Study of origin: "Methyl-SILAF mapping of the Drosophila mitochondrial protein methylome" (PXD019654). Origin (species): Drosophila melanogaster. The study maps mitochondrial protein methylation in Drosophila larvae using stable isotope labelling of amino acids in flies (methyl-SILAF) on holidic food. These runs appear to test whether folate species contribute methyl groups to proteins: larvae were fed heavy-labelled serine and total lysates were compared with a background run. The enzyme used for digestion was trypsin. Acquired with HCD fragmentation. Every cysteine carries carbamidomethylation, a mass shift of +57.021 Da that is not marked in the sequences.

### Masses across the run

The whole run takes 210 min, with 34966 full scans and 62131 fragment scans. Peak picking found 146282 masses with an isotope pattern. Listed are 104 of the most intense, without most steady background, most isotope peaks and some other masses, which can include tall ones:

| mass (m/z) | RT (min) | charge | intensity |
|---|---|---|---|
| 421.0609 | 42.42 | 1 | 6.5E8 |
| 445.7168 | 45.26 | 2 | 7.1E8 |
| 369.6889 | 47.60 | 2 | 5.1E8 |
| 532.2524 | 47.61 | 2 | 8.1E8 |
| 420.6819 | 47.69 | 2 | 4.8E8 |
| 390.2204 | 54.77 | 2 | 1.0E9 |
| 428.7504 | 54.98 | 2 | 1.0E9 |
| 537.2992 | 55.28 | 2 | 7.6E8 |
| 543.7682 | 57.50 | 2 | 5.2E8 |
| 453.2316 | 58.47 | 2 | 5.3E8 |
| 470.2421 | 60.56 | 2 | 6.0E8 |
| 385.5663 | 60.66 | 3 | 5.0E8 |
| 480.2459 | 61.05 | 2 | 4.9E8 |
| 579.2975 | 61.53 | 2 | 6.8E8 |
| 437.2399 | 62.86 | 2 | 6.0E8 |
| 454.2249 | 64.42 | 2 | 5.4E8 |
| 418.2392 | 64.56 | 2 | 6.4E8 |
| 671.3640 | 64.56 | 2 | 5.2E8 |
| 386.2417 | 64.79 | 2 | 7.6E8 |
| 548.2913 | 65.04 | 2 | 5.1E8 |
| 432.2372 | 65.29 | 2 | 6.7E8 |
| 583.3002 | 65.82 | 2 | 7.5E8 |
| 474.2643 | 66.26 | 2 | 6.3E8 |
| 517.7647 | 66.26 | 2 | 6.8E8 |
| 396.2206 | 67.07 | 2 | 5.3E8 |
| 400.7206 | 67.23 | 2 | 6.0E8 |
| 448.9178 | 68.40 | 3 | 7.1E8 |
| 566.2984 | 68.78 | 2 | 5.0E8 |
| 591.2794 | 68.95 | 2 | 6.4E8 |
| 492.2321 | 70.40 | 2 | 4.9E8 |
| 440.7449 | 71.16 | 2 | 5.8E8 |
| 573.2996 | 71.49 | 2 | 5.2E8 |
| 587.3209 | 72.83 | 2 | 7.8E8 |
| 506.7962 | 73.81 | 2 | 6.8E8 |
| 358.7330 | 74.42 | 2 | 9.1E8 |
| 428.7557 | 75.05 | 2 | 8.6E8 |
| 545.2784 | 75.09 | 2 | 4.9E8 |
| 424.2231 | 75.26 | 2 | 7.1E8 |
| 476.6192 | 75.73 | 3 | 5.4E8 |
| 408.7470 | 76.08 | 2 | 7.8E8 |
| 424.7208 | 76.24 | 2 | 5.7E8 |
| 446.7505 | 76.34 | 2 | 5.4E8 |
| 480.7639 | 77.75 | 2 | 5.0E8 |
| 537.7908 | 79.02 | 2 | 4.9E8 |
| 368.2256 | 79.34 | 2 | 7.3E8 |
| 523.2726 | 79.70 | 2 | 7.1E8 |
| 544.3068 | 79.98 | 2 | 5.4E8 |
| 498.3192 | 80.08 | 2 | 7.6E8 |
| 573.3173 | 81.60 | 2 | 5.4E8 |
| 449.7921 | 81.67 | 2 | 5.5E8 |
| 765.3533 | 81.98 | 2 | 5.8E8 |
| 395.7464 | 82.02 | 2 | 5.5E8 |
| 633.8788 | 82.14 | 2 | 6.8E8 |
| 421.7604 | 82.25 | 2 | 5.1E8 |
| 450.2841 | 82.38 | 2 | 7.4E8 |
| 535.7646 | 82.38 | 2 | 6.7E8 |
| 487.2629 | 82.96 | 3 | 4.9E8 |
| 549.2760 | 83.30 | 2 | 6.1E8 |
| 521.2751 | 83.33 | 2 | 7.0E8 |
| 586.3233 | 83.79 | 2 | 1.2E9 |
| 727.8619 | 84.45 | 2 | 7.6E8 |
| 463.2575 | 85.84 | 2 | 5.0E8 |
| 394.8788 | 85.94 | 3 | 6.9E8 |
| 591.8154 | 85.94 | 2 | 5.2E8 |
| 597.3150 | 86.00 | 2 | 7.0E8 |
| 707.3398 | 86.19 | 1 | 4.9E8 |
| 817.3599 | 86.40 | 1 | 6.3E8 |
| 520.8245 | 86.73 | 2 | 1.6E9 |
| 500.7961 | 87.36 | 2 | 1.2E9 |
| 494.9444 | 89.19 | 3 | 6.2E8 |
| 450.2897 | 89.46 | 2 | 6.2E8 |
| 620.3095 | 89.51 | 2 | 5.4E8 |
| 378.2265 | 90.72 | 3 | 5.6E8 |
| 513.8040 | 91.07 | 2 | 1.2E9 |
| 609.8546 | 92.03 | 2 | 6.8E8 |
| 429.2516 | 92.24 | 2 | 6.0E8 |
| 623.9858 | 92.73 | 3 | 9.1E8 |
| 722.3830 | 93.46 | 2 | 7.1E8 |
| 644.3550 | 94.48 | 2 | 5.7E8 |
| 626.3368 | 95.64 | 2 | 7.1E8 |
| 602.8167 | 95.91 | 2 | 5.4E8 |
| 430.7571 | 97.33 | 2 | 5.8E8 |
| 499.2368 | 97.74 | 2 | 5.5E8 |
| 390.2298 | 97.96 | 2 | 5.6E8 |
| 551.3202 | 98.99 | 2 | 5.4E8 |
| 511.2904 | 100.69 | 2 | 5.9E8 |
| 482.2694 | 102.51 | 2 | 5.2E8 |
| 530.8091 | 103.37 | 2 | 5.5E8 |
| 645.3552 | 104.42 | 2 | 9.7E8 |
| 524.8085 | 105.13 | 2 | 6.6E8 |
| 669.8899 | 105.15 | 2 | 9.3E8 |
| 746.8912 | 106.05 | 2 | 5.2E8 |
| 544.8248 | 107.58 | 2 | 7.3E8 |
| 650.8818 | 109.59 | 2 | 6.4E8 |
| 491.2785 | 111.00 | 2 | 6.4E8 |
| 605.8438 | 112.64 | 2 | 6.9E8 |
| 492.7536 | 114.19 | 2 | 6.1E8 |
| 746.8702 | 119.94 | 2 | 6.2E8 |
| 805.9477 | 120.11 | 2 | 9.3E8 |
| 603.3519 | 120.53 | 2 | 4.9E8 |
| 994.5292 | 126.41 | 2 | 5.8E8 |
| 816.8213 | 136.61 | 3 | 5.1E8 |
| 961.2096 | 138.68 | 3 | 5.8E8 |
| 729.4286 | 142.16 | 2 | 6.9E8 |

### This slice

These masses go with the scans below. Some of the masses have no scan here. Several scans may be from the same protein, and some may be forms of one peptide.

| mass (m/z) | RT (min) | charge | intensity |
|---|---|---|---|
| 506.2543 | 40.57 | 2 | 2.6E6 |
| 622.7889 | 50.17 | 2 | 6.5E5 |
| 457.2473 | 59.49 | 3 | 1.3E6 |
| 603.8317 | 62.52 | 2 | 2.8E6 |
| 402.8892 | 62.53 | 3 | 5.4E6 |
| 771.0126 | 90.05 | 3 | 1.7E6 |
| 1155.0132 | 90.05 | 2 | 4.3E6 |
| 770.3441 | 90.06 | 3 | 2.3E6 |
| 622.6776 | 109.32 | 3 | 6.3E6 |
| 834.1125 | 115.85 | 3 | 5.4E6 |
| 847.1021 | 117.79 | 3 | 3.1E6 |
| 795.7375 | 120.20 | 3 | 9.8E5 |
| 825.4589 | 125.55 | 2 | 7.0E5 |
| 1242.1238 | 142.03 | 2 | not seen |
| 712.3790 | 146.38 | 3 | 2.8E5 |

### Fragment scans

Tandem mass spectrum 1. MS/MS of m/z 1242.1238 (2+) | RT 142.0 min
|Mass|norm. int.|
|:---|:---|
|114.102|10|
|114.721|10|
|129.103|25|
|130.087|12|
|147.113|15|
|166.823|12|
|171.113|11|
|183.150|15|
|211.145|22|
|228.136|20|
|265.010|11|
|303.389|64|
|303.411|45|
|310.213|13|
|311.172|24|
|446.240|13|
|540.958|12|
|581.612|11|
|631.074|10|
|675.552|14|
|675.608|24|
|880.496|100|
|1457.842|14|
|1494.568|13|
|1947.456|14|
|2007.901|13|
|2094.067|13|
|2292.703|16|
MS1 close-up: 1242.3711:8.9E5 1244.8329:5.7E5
Candidates: no reliable match

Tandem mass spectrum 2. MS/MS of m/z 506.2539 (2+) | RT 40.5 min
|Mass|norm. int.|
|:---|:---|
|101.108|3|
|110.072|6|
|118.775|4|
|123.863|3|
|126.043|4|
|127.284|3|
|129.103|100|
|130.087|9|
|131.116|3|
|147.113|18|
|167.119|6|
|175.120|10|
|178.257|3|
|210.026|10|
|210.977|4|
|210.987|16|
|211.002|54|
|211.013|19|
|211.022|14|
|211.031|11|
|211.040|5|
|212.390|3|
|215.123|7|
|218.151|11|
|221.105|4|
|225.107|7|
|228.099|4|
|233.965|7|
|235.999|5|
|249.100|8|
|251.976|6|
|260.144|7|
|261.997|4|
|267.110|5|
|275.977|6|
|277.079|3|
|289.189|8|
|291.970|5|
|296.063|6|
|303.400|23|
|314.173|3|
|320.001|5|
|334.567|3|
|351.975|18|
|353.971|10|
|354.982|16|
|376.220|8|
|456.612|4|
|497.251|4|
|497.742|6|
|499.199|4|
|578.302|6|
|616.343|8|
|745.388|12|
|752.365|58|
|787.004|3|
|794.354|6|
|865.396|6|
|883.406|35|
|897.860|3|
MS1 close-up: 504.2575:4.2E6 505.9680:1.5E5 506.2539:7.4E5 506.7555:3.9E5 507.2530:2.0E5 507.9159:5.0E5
Candidates:
- KMSSAMSAAK	secure
Protein: Malate dehydrogenase (Mdh1, Q8MQS7)
Annotated peaks: y1-18 (129.103) | y8 (752.365) | y9 (883.406) | y1 (147.113) | y2 (218.151) | y1-17 (130.087) | y3 (289.189) | y4 (376.220) | b2 (260.144) | b8 (794.354) | p-17^2 (497.742) | b9 (865.396) | y6 (578.302) | p-18^2 (497.251) | a1 (101.108)

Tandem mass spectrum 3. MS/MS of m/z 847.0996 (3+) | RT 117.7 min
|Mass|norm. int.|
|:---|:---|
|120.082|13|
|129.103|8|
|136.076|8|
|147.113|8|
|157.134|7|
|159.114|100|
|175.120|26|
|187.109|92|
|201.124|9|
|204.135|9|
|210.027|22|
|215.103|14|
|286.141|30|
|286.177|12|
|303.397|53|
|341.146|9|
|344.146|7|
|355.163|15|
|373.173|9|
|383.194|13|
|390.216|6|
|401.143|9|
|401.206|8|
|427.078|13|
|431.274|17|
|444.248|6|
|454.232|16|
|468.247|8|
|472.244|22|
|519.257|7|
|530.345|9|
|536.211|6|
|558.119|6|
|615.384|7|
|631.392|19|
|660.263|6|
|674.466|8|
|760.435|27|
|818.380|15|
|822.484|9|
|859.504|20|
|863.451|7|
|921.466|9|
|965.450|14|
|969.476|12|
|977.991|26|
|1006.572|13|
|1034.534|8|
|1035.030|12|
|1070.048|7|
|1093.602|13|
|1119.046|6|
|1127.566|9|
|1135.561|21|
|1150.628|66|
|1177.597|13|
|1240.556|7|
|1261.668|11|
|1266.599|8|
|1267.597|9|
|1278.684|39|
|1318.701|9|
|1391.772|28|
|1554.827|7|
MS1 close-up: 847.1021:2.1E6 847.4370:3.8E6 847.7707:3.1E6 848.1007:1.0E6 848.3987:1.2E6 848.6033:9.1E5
Candidates:
- SVVDAINDNGYLQGSFVETVQKR	secure
Protein: Malate dehydrogenase (Mdh1, Q8MQS7)
Annotated peaks: a2 (159.114) | b2 (187.109) | y10 (1150.628) | y11 (1278.684) | int VDA (286.141) | y12 (1391.772) | y6 (760.435) | y17^2 (977.991) | y1 (175.120) | b5 (472.244) | y7 (859.504) | y5 (631.392) | y3 (431.274) | b5-18 (454.232) | int VD (215.103) | y9 (1093.602) | y8 (1006.572) | b4-18 (383.194) | Imm-F (120.082) | y18^2 M+1 (1035.030) | y17-17^2 (969.476) | b3 (286.177) | y11-17 (1261.668) | y4 (530.345) | y20^2 (1127.566) | int NDNG (401.143) | int TV (201.124) | y18^2 (1034.534) | Imm-Y (136.076) | b4 (401.206) | y13 (1554.827) | y19^2 (1070.048) | y15^2 (863.451) | a5 (444.248) | y20-17^2 (1119.046)

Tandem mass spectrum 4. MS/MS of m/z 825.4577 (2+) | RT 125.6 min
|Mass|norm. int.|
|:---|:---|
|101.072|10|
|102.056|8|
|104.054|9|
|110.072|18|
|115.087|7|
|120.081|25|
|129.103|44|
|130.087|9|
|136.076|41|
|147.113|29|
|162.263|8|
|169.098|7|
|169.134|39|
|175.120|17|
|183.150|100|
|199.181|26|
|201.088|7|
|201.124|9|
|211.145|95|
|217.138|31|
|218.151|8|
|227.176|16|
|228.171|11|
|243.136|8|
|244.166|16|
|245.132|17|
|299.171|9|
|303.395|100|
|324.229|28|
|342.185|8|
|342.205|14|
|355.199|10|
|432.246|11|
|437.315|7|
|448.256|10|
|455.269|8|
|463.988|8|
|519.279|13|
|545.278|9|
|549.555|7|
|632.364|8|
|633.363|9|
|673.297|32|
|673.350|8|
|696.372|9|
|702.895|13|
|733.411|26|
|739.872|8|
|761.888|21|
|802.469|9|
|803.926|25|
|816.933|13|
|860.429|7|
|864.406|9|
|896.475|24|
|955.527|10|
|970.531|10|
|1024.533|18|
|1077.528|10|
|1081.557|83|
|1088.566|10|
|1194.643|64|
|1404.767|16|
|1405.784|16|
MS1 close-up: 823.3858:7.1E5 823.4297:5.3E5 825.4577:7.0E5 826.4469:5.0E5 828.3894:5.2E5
Candidates:
- LMPIIGQYTISDVAK picked at isotope +1	secure
Protein: Probable cytochrome P450 301a1, mitochondrial (Cyp301a1, Q9V6D6)
Annotated peaks: y10 (1081.557) | y11 (1194.643) | y1-18 (129.103) | Imm-Y (136.076) | a2 (217.138) | y1 (147.113) | int PII (324.229) | y7 (733.411) | y8 (896.475) | y9 (1024.533) | b2 (245.132) | y13 (1404.767) | y5 (519.279) | y13^2 (702.895) | y4 (432.246) | Imm-Q (101.072) | y1-17 (130.087) | y6 M+1 (633.363) | int IGQ (299.171) | Imm-M (104.054) | y2-17 (201.124) | b3 (342.185) | y6 (632.364) | y2 (218.151) | b4 (455.269)

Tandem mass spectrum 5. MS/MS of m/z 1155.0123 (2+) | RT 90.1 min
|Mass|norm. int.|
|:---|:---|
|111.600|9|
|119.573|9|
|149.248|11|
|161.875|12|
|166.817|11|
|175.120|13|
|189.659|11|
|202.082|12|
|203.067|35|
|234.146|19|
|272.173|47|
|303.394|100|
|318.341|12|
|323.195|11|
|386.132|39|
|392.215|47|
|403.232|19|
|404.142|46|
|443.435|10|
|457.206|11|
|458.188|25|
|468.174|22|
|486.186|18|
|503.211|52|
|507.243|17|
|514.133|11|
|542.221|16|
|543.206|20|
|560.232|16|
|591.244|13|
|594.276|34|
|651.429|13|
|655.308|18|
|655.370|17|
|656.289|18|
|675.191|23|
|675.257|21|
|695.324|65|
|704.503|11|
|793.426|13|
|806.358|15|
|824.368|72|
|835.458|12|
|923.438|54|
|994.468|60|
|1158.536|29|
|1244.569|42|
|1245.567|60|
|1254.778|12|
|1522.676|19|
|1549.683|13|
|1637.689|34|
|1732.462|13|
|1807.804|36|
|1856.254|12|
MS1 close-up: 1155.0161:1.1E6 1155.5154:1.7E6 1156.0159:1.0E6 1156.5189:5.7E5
Candidates:
- SDSNVGIDNYSYAVETSDGTSK	secure
Protein: RE62456p (Cpr65Ax2, Q8SYH3)
Annotated peaks: y8 (824.368) | y7 (695.324) | y12 M+1 (1245.567) | y10 (994.468) | y9 (923.438) | b5 (503.211) | y4 (392.215) | b4 (404.142) | y12 (1244.569) | b4-18 (386.132) | b2 (203.067) | y6 (594.276) | b6-17 (543.206) | y2 (234.146) | b5-17 (486.186) | b7-18 (655.308) | b7-17 (656.289) | y5 (507.243) | b6-18 (542.221) | b6 (560.232) | y8-18 (806.358) | int SN (202.082)

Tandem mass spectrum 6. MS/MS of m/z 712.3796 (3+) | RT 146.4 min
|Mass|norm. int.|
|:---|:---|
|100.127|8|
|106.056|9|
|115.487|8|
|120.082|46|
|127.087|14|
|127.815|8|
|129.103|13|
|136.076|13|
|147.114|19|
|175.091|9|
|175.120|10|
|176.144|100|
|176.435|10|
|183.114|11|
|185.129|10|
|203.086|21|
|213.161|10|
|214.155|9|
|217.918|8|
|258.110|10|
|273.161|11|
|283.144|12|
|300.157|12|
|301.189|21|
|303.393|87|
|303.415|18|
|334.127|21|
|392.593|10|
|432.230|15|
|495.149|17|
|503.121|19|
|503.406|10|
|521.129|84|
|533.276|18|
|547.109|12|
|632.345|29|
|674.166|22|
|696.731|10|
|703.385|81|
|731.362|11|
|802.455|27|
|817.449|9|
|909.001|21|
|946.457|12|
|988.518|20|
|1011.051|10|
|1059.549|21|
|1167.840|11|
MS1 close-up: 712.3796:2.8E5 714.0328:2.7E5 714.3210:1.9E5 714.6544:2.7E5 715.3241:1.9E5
Candidates: no peptide assigned

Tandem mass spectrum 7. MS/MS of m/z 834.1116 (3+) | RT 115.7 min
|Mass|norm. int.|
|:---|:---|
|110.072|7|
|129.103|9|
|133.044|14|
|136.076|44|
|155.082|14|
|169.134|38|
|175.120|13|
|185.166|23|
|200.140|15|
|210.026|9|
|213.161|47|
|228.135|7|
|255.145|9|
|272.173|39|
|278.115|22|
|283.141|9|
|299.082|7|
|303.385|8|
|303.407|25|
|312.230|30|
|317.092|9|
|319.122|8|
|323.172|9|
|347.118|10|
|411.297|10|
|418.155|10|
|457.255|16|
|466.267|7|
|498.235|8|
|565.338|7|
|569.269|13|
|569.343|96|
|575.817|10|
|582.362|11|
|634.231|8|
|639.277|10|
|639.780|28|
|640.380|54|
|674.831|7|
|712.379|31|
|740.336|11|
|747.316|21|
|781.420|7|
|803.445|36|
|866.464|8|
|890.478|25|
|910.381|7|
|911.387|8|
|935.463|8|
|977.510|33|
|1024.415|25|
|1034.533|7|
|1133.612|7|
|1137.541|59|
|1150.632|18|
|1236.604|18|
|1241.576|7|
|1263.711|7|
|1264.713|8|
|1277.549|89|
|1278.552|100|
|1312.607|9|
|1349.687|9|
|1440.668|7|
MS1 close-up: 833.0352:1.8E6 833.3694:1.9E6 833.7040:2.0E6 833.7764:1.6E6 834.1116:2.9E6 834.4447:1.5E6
Candidates:
- VLVVGNPANTNALVCSSYAPSIPR picked at isotope +1	secure
Protein: Malate dehydrogenase (Mdh1, Q8MQS7)
Annotated peaks: y5 (569.343) | y10 (1137.541) | y6 (640.380) | b2 (213.161) | Imm-Y (136.076) | y2 (272.173) | y7 (803.445) | y9 (977.510) | b3 (312.230) | y8 (890.478) | a2 (185.166) | b12 (1150.632) | y11 (1236.604) | Imm-C(cam) (133.044) | y10^2 (569.269) | y1 (175.120) | b6 (582.362) | b4 (411.297) | int NPA (283.141) | y12 (1349.687) | y2-17 (255.145) | int PANTN (498.235) | b13 M+1 (1264.713) | b13 (1263.711) | y4-17^2 (228.135) | b6-17 (565.338)

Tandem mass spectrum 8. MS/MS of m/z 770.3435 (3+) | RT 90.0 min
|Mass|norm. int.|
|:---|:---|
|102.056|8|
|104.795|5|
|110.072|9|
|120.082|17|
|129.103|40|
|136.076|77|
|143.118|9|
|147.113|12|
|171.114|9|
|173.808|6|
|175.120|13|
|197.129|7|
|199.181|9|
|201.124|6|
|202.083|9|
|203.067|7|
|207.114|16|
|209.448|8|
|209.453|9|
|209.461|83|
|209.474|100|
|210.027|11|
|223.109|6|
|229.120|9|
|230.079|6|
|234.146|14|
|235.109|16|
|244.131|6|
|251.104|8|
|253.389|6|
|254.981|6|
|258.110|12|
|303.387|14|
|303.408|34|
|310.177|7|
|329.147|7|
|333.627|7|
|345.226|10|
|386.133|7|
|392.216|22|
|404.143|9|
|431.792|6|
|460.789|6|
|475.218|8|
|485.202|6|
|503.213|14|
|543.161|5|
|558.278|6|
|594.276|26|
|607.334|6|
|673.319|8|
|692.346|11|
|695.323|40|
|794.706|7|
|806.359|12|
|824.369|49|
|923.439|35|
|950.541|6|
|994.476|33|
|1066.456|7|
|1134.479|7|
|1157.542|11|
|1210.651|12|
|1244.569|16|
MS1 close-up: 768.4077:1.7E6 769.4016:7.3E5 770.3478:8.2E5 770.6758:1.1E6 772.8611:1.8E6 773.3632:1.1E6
The same neutral mass as scan 5, in a different charge state and at about the same time. Recurring here: scan 5's y2, y4, y6, y7, y8, y9, y10 and y12.
Candidates:
- SDSNVGIDNYSYAVETSDGTSK	secure
Protein: RE62456p (Cpr65Ax2, Q8SYH3)
Annotated peaks: Imm-Y (136.076) | y8 (824.369) | y1-18 (129.103) | y7 (695.323) | y9 (923.439) | y10 (994.476) | y6 (594.276) | y4 (392.216) | y12 (1244.569) | y2 (234.146) | b5 (503.213) | y1 (147.113) | y8-18 (806.359) | y11 (1157.542) | b4 (404.143) | b7 (673.319) | a5 (475.218) | Imm-E (102.056) | b2 (203.067) | b4-18 (386.133) | b11-18 (1134.479) | b5-18 (485.202)

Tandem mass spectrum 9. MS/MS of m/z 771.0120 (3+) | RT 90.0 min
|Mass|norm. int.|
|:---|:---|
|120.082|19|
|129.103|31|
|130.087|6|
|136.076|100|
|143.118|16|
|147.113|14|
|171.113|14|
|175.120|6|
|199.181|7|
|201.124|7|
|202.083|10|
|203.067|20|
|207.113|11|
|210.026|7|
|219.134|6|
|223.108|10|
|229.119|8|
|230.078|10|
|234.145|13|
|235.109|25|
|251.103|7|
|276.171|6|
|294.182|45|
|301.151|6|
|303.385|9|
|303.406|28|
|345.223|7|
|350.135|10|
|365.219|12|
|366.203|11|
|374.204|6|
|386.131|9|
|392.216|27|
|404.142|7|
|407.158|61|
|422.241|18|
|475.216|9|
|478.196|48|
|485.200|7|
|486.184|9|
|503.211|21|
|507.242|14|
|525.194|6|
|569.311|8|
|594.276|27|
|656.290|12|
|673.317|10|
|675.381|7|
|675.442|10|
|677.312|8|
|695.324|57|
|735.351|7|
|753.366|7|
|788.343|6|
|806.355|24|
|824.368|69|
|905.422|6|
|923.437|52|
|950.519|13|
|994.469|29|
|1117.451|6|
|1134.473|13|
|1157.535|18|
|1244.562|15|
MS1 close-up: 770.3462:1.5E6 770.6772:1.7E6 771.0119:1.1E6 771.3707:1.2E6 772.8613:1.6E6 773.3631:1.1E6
Candidates:
- SDSNVGIDNYSYAVETSDGTSK picked at isotope +2	secure
Protein: RE62456p (Cpr65Ax2, Q8SYH3)
Annotated peaks: Imm-Y (136.076) | y8 (824.368) | y7 (695.324) | y9 (923.437) | y1-18 (129.103) | y10 (994.469) | y6 (594.276) | y4 (392.216) | int YA (235.109) | y8-18 (806.355) | b5 (503.211) | b2 (203.067) | y11 (1157.535) | int GI-28 (143.118) | y12 (1244.562) | y5 (507.242) | y1 (147.113) | int GI (171.113) | y2 (234.145) | b11-18 (1134.473) | b7-17 (656.290) | int YA-28 (207.113) | b7 (673.317) | int YS-28 (223.108) | int DN (230.078) | int SN (202.083) | b5-17 (486.184) | b4-18 (386.131) | a5 (475.216) | int ID (229.119) | y7-18 (677.312) | int ID-28 (201.124) | int YS (251.103) | b5-18 (485.200) | b4 (404.142) | y1-17 (130.087) | int SNV (301.151) | y9-18 (905.422) | b8 (788.343) | y4-18 (374.204)

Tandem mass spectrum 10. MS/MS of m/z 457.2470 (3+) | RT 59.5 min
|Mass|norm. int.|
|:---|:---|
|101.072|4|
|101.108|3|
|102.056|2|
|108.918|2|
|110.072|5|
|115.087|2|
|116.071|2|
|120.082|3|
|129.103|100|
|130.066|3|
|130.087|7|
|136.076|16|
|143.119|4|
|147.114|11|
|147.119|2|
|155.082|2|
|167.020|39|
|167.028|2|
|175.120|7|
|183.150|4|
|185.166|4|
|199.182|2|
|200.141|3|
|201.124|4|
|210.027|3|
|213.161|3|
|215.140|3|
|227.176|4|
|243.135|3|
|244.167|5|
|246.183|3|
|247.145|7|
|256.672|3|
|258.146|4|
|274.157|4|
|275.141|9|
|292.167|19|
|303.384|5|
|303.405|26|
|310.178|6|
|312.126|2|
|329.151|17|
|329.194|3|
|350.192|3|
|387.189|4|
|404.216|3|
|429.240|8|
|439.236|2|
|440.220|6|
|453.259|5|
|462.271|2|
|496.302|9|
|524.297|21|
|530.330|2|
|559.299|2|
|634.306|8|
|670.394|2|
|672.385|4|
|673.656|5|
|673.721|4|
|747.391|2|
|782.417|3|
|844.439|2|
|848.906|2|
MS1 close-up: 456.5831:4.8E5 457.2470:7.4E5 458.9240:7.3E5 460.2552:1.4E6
Candidates: not identified

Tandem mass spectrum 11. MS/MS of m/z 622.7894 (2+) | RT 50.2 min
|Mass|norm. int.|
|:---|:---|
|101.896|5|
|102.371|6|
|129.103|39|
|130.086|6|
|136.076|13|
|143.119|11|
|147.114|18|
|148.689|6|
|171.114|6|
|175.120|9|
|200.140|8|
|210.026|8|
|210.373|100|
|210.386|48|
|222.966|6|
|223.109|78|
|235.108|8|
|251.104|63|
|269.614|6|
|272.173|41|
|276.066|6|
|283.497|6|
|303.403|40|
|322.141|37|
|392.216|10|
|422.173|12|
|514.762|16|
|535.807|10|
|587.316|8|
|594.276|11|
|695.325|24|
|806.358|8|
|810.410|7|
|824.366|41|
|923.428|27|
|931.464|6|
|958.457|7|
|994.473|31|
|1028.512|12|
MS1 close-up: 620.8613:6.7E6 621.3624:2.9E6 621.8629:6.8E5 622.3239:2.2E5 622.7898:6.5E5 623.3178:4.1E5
Against scan 8, the neutral mass is about 1064.44 Da lighter. Recurring here: that scan's y1, y4, y6, y7, y8, y9 and y10.
Candidates:
- SYAVETSDGTSK	secure
Protein: RE62456p (Cpr65Ax2, Q8SYH3)
Annotated peaks: a2 (223.109) | b2 (251.104) | y8 (824.366) | y1-18 (129.103) | b3 (322.141) | y10 (994.473) | y9 (923.428) | y7 (695.325) | y1 (147.114) | Imm-Y (136.076) | y6 (594.276) | int AV-28 (143.119) | y4 (392.216) | y8-18 (806.358) | int YA (235.108) | y1-17 (130.086) | int AV (171.114)

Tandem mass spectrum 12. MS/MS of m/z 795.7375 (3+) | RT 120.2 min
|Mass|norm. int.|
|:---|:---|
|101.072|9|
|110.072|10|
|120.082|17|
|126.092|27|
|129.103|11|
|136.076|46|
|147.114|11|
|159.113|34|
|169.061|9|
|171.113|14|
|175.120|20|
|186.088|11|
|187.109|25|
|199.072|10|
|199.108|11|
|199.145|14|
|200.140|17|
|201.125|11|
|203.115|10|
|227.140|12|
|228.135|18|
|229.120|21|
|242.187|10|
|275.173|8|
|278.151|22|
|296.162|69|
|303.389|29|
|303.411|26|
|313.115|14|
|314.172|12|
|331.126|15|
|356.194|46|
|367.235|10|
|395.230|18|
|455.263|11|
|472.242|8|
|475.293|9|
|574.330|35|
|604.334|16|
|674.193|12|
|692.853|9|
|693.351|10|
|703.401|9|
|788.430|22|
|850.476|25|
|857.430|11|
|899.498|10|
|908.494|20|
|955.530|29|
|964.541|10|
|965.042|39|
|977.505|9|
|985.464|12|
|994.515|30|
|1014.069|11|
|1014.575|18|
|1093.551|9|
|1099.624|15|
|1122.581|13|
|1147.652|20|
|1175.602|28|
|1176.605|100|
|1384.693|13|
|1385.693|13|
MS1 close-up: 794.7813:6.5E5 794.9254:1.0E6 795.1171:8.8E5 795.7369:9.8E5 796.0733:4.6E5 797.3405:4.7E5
Candidates:
- SVVDAINDNGYLQGSFVETVQK picked at isotope +2	secure
Protein: Malate dehydrogenase (Mdh1, Q8MQS7)
Annotated peaks: Imm-Y (136.076) | a2 (159.113) | b2 (187.109) | y7 (850.476) | Imm-F (120.082) | y5 (604.334) | y10 (1122.581) | b10 (985.464) | int VVD (314.172) | y1-18 (129.103) | y1 (147.114) | y4 (475.293) | y6 (703.401) | Imm-Q (101.072) | y9-17 (977.505) | b5 (472.242) | y2 (275.173)

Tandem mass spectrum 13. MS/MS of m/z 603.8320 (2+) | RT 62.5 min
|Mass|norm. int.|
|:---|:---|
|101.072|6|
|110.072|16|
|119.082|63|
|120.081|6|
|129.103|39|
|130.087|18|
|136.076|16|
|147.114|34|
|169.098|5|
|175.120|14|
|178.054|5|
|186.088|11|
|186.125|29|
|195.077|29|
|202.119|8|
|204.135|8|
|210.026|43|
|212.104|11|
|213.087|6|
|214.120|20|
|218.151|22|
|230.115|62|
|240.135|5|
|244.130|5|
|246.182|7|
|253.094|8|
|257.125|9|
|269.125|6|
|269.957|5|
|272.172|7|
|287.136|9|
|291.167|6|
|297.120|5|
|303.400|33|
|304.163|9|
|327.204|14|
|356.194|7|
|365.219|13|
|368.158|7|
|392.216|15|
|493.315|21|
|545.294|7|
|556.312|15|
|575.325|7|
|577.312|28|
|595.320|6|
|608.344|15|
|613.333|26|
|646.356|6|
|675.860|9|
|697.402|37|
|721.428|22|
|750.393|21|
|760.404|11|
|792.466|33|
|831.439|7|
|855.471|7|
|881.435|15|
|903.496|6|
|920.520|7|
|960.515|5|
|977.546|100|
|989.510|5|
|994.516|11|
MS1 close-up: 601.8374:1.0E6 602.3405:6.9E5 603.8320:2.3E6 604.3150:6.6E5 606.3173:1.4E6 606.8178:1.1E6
Candidates:
- TQGQALDKFAK	secure
Protein: Malate dehydrogenase (Mdh1, Q8MQS7)
Annotated peaks: y9 (977.546) | b2 (230.115) | y1-18 (129.103) | y1 (147.114) | y7 (792.466) | y2 (218.151) | y6 (721.428) | y4 (493.315) | y1-17 (130.087) | y5 (608.344) | y3 (365.219) | b2-18 (212.104) | b3 (287.136) | int GQA (257.125) | a2 (202.119) | y8 (920.520) | Imm-F (120.081) | b3-18 (269.125) | y8-17 (903.496) | b2-17 (213.087) | Imm-Q (101.072) | p-17^2 (595.320) | y9-17 (960.515) | b9 (989.510)

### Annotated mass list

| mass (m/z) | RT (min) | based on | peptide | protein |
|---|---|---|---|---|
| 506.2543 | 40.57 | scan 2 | KMSSAMSAAK | Mdh1 |
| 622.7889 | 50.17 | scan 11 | SYAVETSDGTSK | Cpr65Ax2 |
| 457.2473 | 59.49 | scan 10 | unlabelled | - |
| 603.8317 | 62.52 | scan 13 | TQGQALDKFAK | Mdh1 |
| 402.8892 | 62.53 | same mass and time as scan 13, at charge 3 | TQGQALDKFAK | Mdh1 |
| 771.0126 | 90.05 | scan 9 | SDSNVGIDNYSYAVETSDGTSK picked at isotope +2 | Cpr65Ax2 |
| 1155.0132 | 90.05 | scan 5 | SDSNVGIDNYSYAVETSDGTSK | Cpr65Ax2 |
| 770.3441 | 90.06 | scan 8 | SDSNVGIDNYSYAVETSDGTSK | Cpr65Ax2 |
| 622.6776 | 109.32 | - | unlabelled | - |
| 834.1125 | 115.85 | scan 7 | VLVVGNPANTNALVCSSYAPSIPR picked at isotope +1 | Mdh1 |
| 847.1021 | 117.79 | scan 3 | SVVDAINDNGYLQGSFVETVQKR | Mdh1 |
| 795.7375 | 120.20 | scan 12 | SVVDAINDNGYLQGSFVETVQK picked at isotope +2 | Mdh1 |
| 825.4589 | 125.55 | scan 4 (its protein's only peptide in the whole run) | LMPIIGQYTISDVAK picked at isotope +1 | Cyp301a1 (rests on one peptide) |
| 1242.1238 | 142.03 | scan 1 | unlabelled | - |
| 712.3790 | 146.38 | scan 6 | unlabelled | - |

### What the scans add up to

- Scans 2, 3, 7, 12 and 13: 5 peptides of Malate dehydrogenase (Mdh1, Q8MQS7). These scans cover residues 111-121, 126-149, 208-230 and 239-248 of its 337 residues.
- Scans 5, 8, 9 and 11: 2 peptides of RE62456p (Cpr65Ax2, Q8SYH3). These scans cover residues 25-46 of its 102 residues.